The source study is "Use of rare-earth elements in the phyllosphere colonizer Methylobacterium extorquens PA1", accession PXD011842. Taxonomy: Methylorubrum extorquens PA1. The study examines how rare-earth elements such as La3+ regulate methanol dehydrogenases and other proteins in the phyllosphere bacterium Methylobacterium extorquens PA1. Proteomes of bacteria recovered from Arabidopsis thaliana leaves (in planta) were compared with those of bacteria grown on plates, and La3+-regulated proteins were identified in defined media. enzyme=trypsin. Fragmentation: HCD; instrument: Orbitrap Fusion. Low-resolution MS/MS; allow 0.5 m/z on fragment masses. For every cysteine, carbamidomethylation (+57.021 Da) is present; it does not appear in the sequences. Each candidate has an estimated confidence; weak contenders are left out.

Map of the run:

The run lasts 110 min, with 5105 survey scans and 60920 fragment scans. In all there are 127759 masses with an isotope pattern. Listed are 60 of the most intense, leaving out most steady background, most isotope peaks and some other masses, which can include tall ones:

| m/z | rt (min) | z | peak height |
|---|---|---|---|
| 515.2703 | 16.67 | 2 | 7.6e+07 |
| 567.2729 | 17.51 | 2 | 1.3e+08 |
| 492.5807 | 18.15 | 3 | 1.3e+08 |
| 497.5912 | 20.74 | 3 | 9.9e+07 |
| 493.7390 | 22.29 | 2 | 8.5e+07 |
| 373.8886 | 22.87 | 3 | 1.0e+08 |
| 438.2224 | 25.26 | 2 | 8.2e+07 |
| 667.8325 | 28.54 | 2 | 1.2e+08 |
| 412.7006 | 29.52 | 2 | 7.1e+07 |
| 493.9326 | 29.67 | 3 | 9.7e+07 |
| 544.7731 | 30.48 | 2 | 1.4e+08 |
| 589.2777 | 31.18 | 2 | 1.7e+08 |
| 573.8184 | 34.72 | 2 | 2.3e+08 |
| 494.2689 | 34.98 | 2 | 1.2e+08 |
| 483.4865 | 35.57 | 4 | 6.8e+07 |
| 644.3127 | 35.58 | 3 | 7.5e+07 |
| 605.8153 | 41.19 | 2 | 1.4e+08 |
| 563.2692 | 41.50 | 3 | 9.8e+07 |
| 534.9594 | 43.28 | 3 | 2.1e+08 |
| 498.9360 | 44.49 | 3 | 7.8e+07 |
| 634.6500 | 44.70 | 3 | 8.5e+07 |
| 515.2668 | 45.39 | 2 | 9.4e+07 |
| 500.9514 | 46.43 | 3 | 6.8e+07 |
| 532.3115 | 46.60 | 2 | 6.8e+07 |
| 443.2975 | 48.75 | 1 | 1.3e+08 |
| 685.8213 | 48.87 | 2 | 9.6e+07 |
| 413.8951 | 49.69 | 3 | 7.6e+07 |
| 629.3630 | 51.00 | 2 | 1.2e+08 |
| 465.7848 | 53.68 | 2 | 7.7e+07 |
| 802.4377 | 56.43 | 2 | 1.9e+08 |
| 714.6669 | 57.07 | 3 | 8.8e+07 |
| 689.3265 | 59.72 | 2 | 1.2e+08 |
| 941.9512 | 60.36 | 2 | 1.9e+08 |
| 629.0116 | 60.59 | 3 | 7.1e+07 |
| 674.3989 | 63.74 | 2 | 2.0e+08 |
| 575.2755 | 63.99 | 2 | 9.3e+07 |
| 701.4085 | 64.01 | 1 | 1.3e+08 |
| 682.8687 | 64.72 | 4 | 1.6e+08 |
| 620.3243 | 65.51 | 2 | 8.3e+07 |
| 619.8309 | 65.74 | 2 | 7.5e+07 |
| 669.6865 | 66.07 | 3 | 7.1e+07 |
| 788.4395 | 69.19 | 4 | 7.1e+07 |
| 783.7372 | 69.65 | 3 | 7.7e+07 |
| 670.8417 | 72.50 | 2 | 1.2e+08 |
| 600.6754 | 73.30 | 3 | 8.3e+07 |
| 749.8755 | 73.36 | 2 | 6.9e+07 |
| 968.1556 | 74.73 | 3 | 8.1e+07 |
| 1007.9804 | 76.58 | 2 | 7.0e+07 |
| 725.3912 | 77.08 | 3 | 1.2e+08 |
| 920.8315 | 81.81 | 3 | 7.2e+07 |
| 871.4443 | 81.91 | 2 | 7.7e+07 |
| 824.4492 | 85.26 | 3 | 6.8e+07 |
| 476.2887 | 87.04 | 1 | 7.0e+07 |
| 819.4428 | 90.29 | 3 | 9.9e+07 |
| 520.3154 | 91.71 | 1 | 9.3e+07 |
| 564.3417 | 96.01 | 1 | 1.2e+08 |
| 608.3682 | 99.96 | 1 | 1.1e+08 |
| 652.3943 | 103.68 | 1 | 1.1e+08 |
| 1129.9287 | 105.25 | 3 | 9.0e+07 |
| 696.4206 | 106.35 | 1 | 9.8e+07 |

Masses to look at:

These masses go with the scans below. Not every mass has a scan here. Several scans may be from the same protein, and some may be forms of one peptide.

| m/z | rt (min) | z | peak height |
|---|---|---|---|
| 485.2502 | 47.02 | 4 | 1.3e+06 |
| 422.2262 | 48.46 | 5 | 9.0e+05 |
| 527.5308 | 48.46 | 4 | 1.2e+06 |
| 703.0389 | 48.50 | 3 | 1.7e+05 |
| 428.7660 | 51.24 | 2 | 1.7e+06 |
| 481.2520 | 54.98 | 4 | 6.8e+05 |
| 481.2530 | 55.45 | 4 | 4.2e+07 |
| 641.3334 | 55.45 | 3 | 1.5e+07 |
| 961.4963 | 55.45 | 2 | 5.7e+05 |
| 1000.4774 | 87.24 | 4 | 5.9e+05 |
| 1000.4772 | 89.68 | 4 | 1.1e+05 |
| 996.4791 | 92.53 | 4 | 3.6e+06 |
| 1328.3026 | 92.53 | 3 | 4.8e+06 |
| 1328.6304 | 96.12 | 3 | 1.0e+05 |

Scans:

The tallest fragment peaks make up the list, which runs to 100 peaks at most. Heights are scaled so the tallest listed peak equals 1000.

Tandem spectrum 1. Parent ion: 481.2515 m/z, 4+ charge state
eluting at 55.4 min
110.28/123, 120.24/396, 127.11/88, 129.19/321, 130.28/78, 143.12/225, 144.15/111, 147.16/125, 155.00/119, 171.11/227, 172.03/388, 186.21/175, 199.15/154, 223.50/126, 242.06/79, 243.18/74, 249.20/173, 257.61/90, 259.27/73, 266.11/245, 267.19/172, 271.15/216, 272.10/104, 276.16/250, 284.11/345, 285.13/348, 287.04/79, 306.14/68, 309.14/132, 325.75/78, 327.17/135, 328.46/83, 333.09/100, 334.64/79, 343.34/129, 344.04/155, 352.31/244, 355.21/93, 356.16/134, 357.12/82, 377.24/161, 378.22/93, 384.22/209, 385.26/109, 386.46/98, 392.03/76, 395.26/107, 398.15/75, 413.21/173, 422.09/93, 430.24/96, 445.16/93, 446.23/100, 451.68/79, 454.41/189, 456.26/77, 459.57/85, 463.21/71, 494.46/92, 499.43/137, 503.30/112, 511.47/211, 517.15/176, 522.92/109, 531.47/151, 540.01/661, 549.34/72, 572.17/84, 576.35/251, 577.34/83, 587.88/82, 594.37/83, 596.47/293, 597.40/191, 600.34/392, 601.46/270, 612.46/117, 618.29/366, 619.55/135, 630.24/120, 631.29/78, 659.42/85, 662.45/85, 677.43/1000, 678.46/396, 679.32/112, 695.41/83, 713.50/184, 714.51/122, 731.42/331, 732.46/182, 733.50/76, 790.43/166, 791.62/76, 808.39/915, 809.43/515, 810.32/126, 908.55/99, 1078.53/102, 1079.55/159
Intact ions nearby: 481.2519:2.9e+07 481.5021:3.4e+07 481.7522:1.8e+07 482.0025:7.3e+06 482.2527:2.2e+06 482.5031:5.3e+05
Ions assigned: 147.16 (y1), 284.11 (y2), 413.21 (y3), 576.35 (y4), 677.43 (y5), 808.39 (y6), 511.47 (y8(2+)), 1078.53 (y9), 540.01 (y9(2+)), 596.47 (y10(2+)), 398.15 (y10(3+)), 276.16 (b2), 377.24 (b3), 618.29 (b6), 731.42 (b7), 129.19 (y1-H2O), 395.26 (y3-H2O), 259.27 (b2-NH3), 456.26 (b4-H2O), 600.34 (b6-H2O), 120.24 (imm(F)), 577.34 (y4 iso1), 678.46 (y5 iso1), 732.46 (b7 iso1), 809.43 (y6 iso1)
Sequence: FKTPSGIIGNVMTYEHK (prob. 0.99)

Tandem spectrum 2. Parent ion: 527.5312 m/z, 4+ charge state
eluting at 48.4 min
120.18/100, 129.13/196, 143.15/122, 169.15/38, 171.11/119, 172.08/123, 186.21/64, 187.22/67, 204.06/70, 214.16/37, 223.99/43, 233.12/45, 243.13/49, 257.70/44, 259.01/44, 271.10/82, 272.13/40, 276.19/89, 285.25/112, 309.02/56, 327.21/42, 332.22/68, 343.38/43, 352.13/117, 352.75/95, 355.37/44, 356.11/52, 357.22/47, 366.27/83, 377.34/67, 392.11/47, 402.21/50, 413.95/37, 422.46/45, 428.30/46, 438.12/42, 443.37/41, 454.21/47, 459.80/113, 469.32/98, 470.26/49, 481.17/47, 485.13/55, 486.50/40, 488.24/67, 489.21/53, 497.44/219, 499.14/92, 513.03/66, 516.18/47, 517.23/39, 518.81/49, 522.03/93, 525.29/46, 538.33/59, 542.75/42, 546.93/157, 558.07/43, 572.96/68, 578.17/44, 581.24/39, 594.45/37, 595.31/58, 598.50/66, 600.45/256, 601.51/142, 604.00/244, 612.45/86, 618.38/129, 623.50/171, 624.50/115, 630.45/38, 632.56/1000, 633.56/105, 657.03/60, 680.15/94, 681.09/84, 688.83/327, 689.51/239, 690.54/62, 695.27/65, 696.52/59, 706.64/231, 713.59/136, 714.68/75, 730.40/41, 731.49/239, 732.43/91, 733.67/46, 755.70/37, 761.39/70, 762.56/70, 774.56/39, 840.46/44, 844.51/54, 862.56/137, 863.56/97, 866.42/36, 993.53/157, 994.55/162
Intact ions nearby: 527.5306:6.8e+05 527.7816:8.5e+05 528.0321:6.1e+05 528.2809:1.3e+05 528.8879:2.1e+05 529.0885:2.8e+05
Against scan 1, the neutral mass is about 185.12 Da heavier. Recurring here: that scan's b2, b3, b6 and b7. Moved by the same mass: scan 1's y1 to 332.22 (y3 here), y2 to 469.32 (y4 here), y3 to 598.50 (y5 here), y4 to 761.39 (y6 here), y5 to 862.56 (y7 here).
Ions assigned: 204.06 (y2), 332.22 (y3), 469.32 (y4), 598.50 (y5), 761.39 (y6), 862.56 (y7), 993.53 (y8), 546.93 (y9(2+)), 604.00 (y10(2+)), 632.56 (y11(2+)), 688.83 (y12(2+)), 459.80 (y12(3+)), 276.19 (b2), 377.34 (b3), 618.38 (b6), 731.49 (b7), 366.27 (b7(2+)), 129.13 (y1-H2O), 600.45 (b6-H2O), 497.44 (y8(2+) or y13(3+)), 623.50 (b12(2+) or y11-H2O(2+)), 120.18 (imm(F)), 732.43 (b7 iso1), 863.56 (y7 iso1)
Sequence: FKTPSGIIGNVMTYEHKGK (prob. 0.99)

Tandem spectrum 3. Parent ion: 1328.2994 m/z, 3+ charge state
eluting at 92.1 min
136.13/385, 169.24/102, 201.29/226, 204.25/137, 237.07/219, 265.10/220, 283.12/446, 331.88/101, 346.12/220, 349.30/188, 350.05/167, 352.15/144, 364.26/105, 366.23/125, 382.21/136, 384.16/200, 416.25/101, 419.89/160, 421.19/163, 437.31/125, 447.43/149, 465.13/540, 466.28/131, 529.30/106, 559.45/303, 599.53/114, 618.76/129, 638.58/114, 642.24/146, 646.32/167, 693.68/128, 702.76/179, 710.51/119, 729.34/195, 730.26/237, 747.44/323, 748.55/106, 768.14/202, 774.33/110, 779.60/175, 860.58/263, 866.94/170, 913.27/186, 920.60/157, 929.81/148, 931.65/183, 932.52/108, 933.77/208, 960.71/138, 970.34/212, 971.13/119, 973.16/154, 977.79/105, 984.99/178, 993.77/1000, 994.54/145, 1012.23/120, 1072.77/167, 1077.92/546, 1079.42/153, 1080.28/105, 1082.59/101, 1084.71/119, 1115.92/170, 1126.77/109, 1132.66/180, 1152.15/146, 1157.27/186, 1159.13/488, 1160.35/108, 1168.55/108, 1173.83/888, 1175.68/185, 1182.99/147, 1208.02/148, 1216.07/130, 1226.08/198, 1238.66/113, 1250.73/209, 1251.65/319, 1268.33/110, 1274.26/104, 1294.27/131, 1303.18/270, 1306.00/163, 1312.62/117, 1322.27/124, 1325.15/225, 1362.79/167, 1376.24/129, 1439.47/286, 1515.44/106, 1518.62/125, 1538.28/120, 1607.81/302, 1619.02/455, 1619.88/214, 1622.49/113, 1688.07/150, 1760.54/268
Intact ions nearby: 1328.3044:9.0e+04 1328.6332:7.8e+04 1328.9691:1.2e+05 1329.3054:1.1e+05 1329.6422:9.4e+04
Ions assigned: 204.25 (y2), 559.45 (y5), 860.58 (y7), 931.65 (y8), 1362.79 (y12), 1607.81 (y15), 993.77 (y19(2+)), 1077.92 (y21(2+)), 1159.13 (y22(2+)), 1268.33 (y24(2+)), 1439.47 (y28(2+)), 1619.02 (y31(2+)), 1173.83 (y34(3+)), 201.29 (b2), 364.26 (b3), 465.13 (b4), 747.44 (b7), 136.13 (imm(Y)), 466.28 (b4 iso1), 748.55 (b7 iso1), 932.52 (y8 iso1)
Sequence: VTYTPGQPYVGATLSMYPAPGSHGGMGNFIAWDNLQGK (prob. 0.90)

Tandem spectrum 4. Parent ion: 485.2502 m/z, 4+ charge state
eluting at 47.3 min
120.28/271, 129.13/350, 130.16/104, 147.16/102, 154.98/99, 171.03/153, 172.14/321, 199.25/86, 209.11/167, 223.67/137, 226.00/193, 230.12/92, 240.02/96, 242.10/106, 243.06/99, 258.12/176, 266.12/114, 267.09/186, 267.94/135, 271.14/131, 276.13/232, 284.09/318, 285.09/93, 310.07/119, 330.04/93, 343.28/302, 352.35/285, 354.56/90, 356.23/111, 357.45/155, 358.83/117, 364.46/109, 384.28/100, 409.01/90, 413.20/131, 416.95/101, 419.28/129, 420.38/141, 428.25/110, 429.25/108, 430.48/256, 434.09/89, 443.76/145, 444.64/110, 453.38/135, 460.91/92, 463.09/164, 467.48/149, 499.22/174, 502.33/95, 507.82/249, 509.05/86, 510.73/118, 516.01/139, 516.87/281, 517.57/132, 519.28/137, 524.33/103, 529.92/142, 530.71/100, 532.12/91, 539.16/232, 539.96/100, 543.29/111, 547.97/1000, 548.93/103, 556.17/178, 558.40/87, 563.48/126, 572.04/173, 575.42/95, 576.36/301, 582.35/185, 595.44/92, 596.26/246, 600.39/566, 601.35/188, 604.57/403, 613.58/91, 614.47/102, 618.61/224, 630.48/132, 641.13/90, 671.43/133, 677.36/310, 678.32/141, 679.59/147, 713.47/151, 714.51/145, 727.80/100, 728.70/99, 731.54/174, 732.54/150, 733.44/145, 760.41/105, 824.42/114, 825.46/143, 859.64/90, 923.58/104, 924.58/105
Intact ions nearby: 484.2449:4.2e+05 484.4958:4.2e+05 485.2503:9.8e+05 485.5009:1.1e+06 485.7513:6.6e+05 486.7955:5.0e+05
Compared with scan 1, this peptide measures about 15.99 Da heavier. Recurring here: scan 1's b2, b7, y1, y2, y3, y4 and y5. Moved by the same mass, divided by the ion's charge: scan 1's y6 to 824.42, y8(2+) to 519.28, y9(2+) to 547.97, y10(2+) to 604.57.
Ions assigned: 147.16 (y1), 284.09 (y2), 413.20 (y3), 576.36 (y4), 677.36 (y5), 824.42 (y6), 923.58 (y7), 519.28 (y8(2+)), 547.97 (y9(2+)), 604.57 (y10(2+)), 276.13 (b2), 731.54 (b7), 129.13 (y1-H2O), 600.39 (b6-H2O), 601.35 (b6-H2O iso1), 678.32 (y5 iso1)
Sequence: FKTPSGIIGNVM(ox)TYEHK (prob. 0.99)

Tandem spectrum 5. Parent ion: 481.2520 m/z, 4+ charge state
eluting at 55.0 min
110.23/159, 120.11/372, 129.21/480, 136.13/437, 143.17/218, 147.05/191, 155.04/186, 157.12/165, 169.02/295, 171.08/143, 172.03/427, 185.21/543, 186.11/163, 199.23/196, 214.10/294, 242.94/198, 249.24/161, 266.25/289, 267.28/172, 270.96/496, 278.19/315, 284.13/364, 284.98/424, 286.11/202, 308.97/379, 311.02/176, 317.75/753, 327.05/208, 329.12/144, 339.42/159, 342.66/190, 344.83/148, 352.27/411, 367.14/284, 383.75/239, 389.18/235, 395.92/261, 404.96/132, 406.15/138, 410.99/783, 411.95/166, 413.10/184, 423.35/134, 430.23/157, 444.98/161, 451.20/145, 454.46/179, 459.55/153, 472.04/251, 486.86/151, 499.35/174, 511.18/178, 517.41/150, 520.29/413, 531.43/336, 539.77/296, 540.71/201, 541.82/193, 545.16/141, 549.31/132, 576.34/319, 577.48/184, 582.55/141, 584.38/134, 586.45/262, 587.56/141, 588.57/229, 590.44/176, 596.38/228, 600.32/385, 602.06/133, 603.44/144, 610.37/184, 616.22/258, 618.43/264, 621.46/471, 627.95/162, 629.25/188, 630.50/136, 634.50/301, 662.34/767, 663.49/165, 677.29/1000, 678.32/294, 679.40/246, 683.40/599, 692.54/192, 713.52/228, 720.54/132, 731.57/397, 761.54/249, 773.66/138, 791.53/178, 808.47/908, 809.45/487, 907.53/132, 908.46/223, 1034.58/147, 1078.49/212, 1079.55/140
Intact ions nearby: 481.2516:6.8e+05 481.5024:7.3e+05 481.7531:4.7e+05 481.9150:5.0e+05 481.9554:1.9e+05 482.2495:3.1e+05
The same precursor as scan 1 and at about the same time. Shared peaks include scan 1's y2, y3, y4, y5, y6, y9, y9(2+) and y10(2+).
Ions assigned: 147.05 (y1), 284.13 (y2), 413.10 (y3), 576.34 (y4), 677.29 (y5), 808.47 (y6), 907.53 (y7), 1078.49 (y9), 539.77 (y9(2+)), 596.38 (y10(2+)), 773.66 (y14(2+)), 618.43 (b6), 731.57 (b7), 129.21 (y1-H2O), 266.25 (y2-H2O), 600.32 (b6-H2O), 713.52 (b7-H2O), 110.23 (imm(H)), 120.11 (imm(F)), 136.13 (imm(Y)), 678.32 (y5 iso1), 809.45 (y6 iso1), 1079.55 (y9 iso1)
Sequence: FKTPSGIIGNVMTYEHK (prob. 0.99)

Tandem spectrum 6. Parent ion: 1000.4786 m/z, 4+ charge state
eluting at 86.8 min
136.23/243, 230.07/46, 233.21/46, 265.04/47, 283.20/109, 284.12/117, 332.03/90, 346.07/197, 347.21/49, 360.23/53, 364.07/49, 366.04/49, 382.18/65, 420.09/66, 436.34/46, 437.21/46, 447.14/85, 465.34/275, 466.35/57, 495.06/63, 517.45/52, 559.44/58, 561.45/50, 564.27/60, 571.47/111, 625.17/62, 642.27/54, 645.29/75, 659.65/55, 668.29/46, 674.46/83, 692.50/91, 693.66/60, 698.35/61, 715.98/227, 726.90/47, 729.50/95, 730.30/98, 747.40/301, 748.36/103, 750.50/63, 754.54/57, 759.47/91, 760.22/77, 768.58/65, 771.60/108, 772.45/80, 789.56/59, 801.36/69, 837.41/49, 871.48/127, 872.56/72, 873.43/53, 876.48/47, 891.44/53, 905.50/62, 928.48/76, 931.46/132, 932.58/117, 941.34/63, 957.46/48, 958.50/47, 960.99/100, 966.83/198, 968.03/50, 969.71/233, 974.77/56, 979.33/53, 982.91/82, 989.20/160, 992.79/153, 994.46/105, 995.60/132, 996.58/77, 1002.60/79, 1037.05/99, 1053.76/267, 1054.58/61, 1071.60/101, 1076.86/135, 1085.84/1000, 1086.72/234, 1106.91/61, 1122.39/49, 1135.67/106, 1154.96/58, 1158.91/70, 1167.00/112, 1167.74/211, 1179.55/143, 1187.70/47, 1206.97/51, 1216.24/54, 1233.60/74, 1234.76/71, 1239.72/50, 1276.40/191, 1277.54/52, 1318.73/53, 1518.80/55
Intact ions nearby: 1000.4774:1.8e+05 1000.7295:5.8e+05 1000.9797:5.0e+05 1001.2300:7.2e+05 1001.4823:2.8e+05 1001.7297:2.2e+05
Compared with scan 3, the neutral mass is about 16.01 Da heavier. Recurring here: scan 3's b3, b4, b7, y5 and y8. Shifted by that mass, divided by the ion's charge: that scan's y21(2+) to 1085.84, y22(2+) to 1167.00, y24(2+) to 1276.40.
Ions assigned: 332.03 (y3), 559.44 (y5), 674.46 (y6), 931.46 (y8), 1037.05 (y20(2+)), 1085.84 (y21(2+)), 1167.00 (y22(2+)), 1276.40 (y24(2+)), 364.07 (b3), 465.34 (b4), 747.40 (b7), 346.07 (b3-H2O), 447.14 (b4-H2O), 729.50 (b7-H2O), 730.30 (b7-NH3), 1318.73 (b13-NH3), 1518.80 (b15-NH3), 1135.67 (a11), 1076.86 (b21(2+) or y21-H2O(2+)), 136.23 (imm(Y)), 748.36 (b7 iso1)
Sequence: VTYTPGQPYVGATLSMYPAPGSHGGM(ox)GNFIAWDNLQGK (prob. 0.85) or something else (prob. 0.15)

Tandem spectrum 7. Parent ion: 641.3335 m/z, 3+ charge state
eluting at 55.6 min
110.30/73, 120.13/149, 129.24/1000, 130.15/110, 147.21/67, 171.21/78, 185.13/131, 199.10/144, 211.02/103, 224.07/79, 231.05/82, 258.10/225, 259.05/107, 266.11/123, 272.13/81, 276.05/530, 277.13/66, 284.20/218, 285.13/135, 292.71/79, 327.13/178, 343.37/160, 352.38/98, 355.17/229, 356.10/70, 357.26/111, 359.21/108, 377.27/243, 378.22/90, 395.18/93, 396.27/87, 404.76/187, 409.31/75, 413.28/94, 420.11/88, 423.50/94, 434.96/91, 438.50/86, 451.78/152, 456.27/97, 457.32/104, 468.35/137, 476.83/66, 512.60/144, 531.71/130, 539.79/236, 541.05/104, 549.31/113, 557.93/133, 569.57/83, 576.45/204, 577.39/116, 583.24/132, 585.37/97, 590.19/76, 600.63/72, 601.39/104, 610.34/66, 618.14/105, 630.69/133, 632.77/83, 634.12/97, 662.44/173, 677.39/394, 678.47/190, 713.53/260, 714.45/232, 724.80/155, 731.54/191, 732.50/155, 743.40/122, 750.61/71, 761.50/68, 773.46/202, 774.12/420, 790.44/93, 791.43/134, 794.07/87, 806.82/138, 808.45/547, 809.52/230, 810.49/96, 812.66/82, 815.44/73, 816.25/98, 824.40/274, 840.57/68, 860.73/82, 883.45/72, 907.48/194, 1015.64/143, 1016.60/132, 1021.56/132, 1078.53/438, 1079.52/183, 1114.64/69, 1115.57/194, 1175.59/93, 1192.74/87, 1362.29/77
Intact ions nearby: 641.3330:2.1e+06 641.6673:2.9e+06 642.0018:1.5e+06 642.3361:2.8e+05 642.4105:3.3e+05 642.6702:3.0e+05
The same neutral mass as scan 5, in a different charge state. Recurring here: that scan's y3, y4, y5, y6, y7, y9, y9(2+) and y14(2+).
Ions assigned: 147.21 (y1), 284.20 (y2), 413.28 (y3), 576.45 (y4), 677.39 (y5), 808.45 (y6), 404.76 (y6(2+)), 907.48 (y7), 1021.56 (y8), 1078.53 (y9), 539.79 (y9(2+)), 773.46 (y14(2+)), 276.05 (b2), 377.27 (b3), 731.54 (b7), 1015.64 (b10), 1114.64 (b11), 557.93 (b11(2+)), 129.24 (y1-H2O), 790.44 (y6-H2O), 791.43 (y6-NH3), 359.21 (b3-H2O), 456.27 (b4-H2O), 457.32 (b4-NH3), 601.39 (b6-NH3), 110.30 (imm(H)), 120.13 (imm(F)), 378.22 (b3 iso1), 678.47 (y5 iso1), 809.52 (y6 iso1), 1079.52 (y9 iso1)
Sequence: FKTPSGIIGNVMTYEHK (prob. 0.99)

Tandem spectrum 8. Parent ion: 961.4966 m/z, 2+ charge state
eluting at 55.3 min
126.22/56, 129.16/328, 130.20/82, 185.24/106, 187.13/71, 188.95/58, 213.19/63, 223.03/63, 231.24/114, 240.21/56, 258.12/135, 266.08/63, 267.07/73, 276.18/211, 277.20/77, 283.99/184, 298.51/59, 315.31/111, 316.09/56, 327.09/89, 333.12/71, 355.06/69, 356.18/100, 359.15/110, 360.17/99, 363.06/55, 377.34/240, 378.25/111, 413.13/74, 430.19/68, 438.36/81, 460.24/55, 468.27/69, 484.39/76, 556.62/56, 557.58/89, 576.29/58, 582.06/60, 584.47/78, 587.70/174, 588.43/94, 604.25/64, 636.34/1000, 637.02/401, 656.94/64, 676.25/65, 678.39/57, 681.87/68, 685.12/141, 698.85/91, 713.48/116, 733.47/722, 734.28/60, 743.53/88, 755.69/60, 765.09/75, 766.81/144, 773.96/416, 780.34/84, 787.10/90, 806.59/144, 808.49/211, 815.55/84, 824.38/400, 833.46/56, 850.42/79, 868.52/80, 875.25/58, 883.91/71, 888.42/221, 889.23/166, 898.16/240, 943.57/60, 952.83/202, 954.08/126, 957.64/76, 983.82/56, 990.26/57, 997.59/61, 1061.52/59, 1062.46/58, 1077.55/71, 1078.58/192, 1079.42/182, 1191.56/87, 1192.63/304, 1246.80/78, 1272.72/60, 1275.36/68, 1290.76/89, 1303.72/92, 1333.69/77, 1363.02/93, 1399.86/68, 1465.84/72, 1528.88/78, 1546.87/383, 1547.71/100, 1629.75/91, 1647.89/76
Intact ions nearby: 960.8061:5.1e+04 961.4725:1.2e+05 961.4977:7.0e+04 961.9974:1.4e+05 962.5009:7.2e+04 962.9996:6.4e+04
Same neutral mass as scan 7, in a different charge state and at about the same time. Recurring here: that scan's b2, b3, y2, y3, y4, y6 and y9.
Ions assigned: 283.99 (y2), 413.13 (y3), 576.29 (y4), 808.49 (y6), 1078.58 (y9), 1191.56 (y10), 824.38 (y15(2+)), 276.18 (b2), 377.34 (b3), 129.16 (y1-H2O), 1061.52 (y9-NH3), 1528.88 (y14-NH3), 258.12 (b2-H2O), 359.15 (b3-H2O), 713.48 (b7-H2O), 997.59 (b10-H2O), 888.42 (y16(2+) or b16(2+)), 952.83 (precursor-H2O(2+))
Sequence: FKTPSGIIGNVMTYEHK (prob. 0.99)

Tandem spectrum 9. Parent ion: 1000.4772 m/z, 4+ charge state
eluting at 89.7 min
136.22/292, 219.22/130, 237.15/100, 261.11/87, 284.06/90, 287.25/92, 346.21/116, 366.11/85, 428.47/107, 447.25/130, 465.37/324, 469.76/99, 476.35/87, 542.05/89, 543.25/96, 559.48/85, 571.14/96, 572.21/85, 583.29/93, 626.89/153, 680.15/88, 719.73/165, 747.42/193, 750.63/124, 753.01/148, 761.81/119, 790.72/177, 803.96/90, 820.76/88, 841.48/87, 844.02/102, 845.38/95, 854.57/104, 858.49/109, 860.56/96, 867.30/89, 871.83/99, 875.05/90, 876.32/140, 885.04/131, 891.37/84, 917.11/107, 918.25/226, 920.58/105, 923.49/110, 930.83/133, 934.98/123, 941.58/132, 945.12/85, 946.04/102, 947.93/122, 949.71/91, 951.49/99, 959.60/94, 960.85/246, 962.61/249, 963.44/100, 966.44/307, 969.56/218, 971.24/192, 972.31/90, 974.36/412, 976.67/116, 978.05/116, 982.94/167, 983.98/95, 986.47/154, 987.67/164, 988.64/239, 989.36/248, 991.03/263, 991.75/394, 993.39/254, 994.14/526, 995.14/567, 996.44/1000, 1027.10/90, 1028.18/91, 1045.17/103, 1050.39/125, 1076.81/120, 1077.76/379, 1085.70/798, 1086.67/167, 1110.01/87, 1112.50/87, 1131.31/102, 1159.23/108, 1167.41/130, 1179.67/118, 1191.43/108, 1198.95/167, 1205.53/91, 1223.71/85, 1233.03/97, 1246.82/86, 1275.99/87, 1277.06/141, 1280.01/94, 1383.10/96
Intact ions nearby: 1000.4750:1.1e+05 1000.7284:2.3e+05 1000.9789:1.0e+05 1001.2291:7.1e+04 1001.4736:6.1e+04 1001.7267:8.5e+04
The same precursor as scan 6, but 3 min later. A modification may sit on another residue here, which would move the fragments between the two sites. The peaks in common include scan 6's b4, y5 and y24(2+).
Ions assigned: 559.48 (y5), 860.56 (y7), 1191.43 (y10), 945.12 (y18(2+)), 993.39 (y19(2+)), 1077.76 (y21(2+)), 1159.23 (y22(2+)), 1275.99 (y24(2+)), 1383.10 (y26(2+)), 465.37 (b4), 346.21 (b3-H2O), 447.25 (b4-H2O), 747.42 (b7 or y13(2+)), 136.22 (imm(Y))
Sequence: VTYTPGQPYVGATLSM(ox)YPAPGSHGGMGNFIAWDNLQGK (prob. 0.90)

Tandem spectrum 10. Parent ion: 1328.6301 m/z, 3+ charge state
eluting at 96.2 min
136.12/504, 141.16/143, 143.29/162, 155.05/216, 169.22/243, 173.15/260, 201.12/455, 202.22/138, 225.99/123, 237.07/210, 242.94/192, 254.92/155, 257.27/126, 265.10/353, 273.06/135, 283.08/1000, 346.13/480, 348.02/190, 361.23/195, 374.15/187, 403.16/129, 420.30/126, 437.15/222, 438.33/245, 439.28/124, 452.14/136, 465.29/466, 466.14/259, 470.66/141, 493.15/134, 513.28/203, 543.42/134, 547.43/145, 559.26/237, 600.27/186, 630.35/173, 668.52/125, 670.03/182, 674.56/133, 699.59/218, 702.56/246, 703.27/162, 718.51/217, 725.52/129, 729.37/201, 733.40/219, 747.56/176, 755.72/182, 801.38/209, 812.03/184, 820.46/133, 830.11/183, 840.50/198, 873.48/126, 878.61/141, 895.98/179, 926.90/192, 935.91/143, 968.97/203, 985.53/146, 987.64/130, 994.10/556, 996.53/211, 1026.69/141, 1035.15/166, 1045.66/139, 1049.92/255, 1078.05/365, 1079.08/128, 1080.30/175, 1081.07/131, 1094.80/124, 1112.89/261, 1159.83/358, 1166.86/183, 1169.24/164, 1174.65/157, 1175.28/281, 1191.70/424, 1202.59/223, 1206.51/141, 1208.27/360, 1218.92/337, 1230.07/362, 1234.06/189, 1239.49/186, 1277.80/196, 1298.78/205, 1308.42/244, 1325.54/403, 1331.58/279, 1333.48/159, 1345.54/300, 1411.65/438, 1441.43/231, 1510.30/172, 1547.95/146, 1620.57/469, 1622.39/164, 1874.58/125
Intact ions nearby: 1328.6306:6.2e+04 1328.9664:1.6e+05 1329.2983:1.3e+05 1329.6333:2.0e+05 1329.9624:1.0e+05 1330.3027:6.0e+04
Relative to scan 3, the neutral mass is about 0.99 Da heavier. Shared peaks include that scan's b2, b4, b7, y5, y19(2+) and y21(2+).
Ions assigned: 559.26 (y5), 674.56 (y6), 1191.70 (y10), 873.48 (y16(2+)), 994.10 (y19(2+)), 1078.05 (y21(2+)), 1159.83 (y22(2+)), 1325.54 (y25(2+)), 1411.65 (y27(2+)), 201.12 (b2), 465.29 (b4), 747.56 (b7), 1174.65 (y10-NH3), 346.13 (b3-H2O), 729.37 (b7-H2O), 173.15 (a2), 136.12 (imm(Y))
Sequence: VTYTPGQPYVGATLSMYPAPGSHGGMGN(deam)FIAWDNLQGK (prob. 0.65) or something else (prob. 0.35)

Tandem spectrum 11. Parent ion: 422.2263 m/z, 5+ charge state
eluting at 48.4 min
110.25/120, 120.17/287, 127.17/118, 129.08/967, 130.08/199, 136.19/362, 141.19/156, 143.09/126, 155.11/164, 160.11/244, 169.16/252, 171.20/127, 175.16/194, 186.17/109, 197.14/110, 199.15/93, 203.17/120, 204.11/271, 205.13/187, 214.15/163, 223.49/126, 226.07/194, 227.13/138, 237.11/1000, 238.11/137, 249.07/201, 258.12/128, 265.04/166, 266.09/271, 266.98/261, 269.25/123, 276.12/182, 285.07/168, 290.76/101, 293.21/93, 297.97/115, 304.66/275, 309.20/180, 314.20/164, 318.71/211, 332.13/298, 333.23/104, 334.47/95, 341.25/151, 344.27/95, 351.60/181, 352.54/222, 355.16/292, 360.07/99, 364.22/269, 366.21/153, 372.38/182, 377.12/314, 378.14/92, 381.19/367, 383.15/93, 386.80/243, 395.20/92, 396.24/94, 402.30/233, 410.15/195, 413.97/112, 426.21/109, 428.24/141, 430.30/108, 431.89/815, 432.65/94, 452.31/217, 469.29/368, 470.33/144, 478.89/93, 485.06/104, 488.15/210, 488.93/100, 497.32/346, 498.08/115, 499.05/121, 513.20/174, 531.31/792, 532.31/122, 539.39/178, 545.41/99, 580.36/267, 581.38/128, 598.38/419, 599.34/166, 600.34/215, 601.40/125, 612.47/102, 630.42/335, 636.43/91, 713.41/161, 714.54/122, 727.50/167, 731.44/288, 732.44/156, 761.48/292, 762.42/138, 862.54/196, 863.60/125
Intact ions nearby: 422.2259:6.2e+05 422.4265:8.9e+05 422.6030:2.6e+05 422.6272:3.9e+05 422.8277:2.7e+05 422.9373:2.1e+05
The same neutral mass as scan 2, in a different charge state and at about the same time. The peaks in common include that scan's b2, b3, b7, y2, y3, y4, y5 and y6.
Ions assigned: 204.11 (y2), 332.13 (y3), 469.29 (y4), 598.38 (y5), 761.48 (y6), 381.19 (y6(2+)), 431.89 (y7(2+)), 276.12 (b2), 377.12 (b3), 731.44 (b7), 129.08 (y1-H2O), 314.20 (y3-H2O), 580.36 (y5-H2O), 258.12 (b2-H2O), 600.34 (b6-H2O), 713.41 (b7-H2O), 497.32 (y13(3+) or y8(2+)), 136.19 (imm(Y)), 378.14 (b3 iso1), 470.33 (y4 iso1), 581.38 (y5-H2O iso1), 599.34 (y5 iso1), 732.44 (b7 iso1), 762.42 (y6 iso1)
Sequence: FKTPSGIIGNVMTYEHKGK (prob. 0.99)

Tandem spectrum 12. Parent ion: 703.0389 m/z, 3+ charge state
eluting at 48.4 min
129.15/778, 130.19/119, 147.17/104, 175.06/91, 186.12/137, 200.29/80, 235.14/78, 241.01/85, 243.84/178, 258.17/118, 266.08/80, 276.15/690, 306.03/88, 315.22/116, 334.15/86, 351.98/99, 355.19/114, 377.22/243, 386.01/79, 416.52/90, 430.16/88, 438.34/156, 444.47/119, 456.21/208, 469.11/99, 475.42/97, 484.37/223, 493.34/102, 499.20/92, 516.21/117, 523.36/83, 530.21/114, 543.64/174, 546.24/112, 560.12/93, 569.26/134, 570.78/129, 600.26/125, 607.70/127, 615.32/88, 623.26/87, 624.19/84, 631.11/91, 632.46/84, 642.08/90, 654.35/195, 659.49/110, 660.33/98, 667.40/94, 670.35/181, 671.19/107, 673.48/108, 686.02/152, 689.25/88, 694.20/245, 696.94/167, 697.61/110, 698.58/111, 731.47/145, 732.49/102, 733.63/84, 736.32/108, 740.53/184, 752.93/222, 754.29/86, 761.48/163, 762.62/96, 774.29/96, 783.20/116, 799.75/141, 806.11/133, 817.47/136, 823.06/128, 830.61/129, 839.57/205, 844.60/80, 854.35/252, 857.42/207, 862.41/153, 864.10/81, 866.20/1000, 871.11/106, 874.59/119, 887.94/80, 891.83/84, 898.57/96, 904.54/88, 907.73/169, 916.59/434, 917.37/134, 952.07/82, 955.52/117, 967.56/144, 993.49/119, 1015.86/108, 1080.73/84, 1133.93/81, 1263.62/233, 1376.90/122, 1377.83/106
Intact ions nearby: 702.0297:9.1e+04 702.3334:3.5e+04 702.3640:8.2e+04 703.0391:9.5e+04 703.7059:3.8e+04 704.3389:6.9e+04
Same neutral mass as scan 11, at another charge and at about the same time. Recurring here: scan 11's b2, b3, b7 and y6.
Ions assigned: 147.17 (y1), 235.14 (y4(2+)), 761.48 (y6), 862.41 (y7), 993.49 (y8), 1263.62 (y11), 632.46 (y11(2+)), 817.47 (y15(2+)), 866.20 (y16(2+)), 916.59 (y17(2+)), 276.15 (b2), 377.22 (b3), 731.47 (b7), 129.15 (y1-H2O), 186.12 (y2-H2O), 315.22 (y3-NH3), 258.17 (b2-H2O), 623.26 (b12(2+) or y11-H2O(2+)), 762.62 (y6 iso1)
Sequence: FKTPSGIIGNVMTYEHKGK (prob. 0.99)

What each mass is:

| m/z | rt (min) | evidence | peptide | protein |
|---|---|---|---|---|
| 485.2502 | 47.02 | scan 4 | FKTPSGIIGNVM(ox)TYEHK | Putative PQQ-linked dehydrogenase (A0A2N9ATZ4) |
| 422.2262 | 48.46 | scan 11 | FKTPSGIIGNVMTYEHKGK | Putative PQQ-linked dehydrogenase (A0A2N9ATZ4) |
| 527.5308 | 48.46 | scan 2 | FKTPSGIIGNVMTYEHKGK | Putative PQQ-linked dehydrogenase (A0A2N9ATZ4) |
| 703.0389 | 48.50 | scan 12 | FKTPSGIIGNVMTYEHKGK | Putative PQQ-linked dehydrogenase (A0A2N9ATZ4) |
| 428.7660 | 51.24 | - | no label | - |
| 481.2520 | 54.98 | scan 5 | FKTPSGIIGNVMTYEHK | Putative PQQ-linked dehydrogenase (A0A2N9ATZ4) |
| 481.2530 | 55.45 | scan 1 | FKTPSGIIGNVMTYEHK | Putative PQQ-linked dehydrogenase (A0A2N9ATZ4) |
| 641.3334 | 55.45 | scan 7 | FKTPSGIIGNVMTYEHK | Putative PQQ-linked dehydrogenase (A0A2N9ATZ4) |
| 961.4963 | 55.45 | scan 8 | FKTPSGIIGNVMTYEHK | Putative PQQ-linked dehydrogenase (A0A2N9ATZ4) |
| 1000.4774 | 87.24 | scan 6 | VTYTPGQPYVGATLSMYPAPGSHGGM(ox)GNFIAWDNLQGK | Putative PQQ-linked dehydrogenase (A0A2N9ATZ4) |
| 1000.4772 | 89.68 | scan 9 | VTYTPGQPYVGATLSM(ox)YPAPGSHGGMGNFIAWDNLQGK | Putative PQQ-linked dehydrogenase (A0A2N9ATZ4) |
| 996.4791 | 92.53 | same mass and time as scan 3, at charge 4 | VTYTPGQPYVGATLSMYPAPGSHGGMGNFIAWDNLQGK | Putative PQQ-linked dehydrogenase (A0A2N9ATZ4) |
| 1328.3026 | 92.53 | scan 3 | VTYTPGQPYVGATLSMYPAPGSHGGMGNFIAWDNLQGK | Putative PQQ-linked dehydrogenase (A0A2N9ATZ4) |
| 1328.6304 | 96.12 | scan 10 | VTYTPGQPYVGATLSMYPAPGSHGGMGN(deam)FIAWDNLQGK (uncertain) | Putative PQQ-linked dehydrogenase (A0A2N9ATZ4), if the peptide is right |

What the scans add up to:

- Scans 1, 2, 3, 4, 5, 6, 7, 8, 9, 11 and 12: 3 peptides of Putative PQQ-linked dehydrogenase (TK0001_4166, A0A2N9ATZ4, Methylorubrum extorquens). These scans cover residues 450-487 and 533-551 of its 606 residues. Scan 10 may belong here too.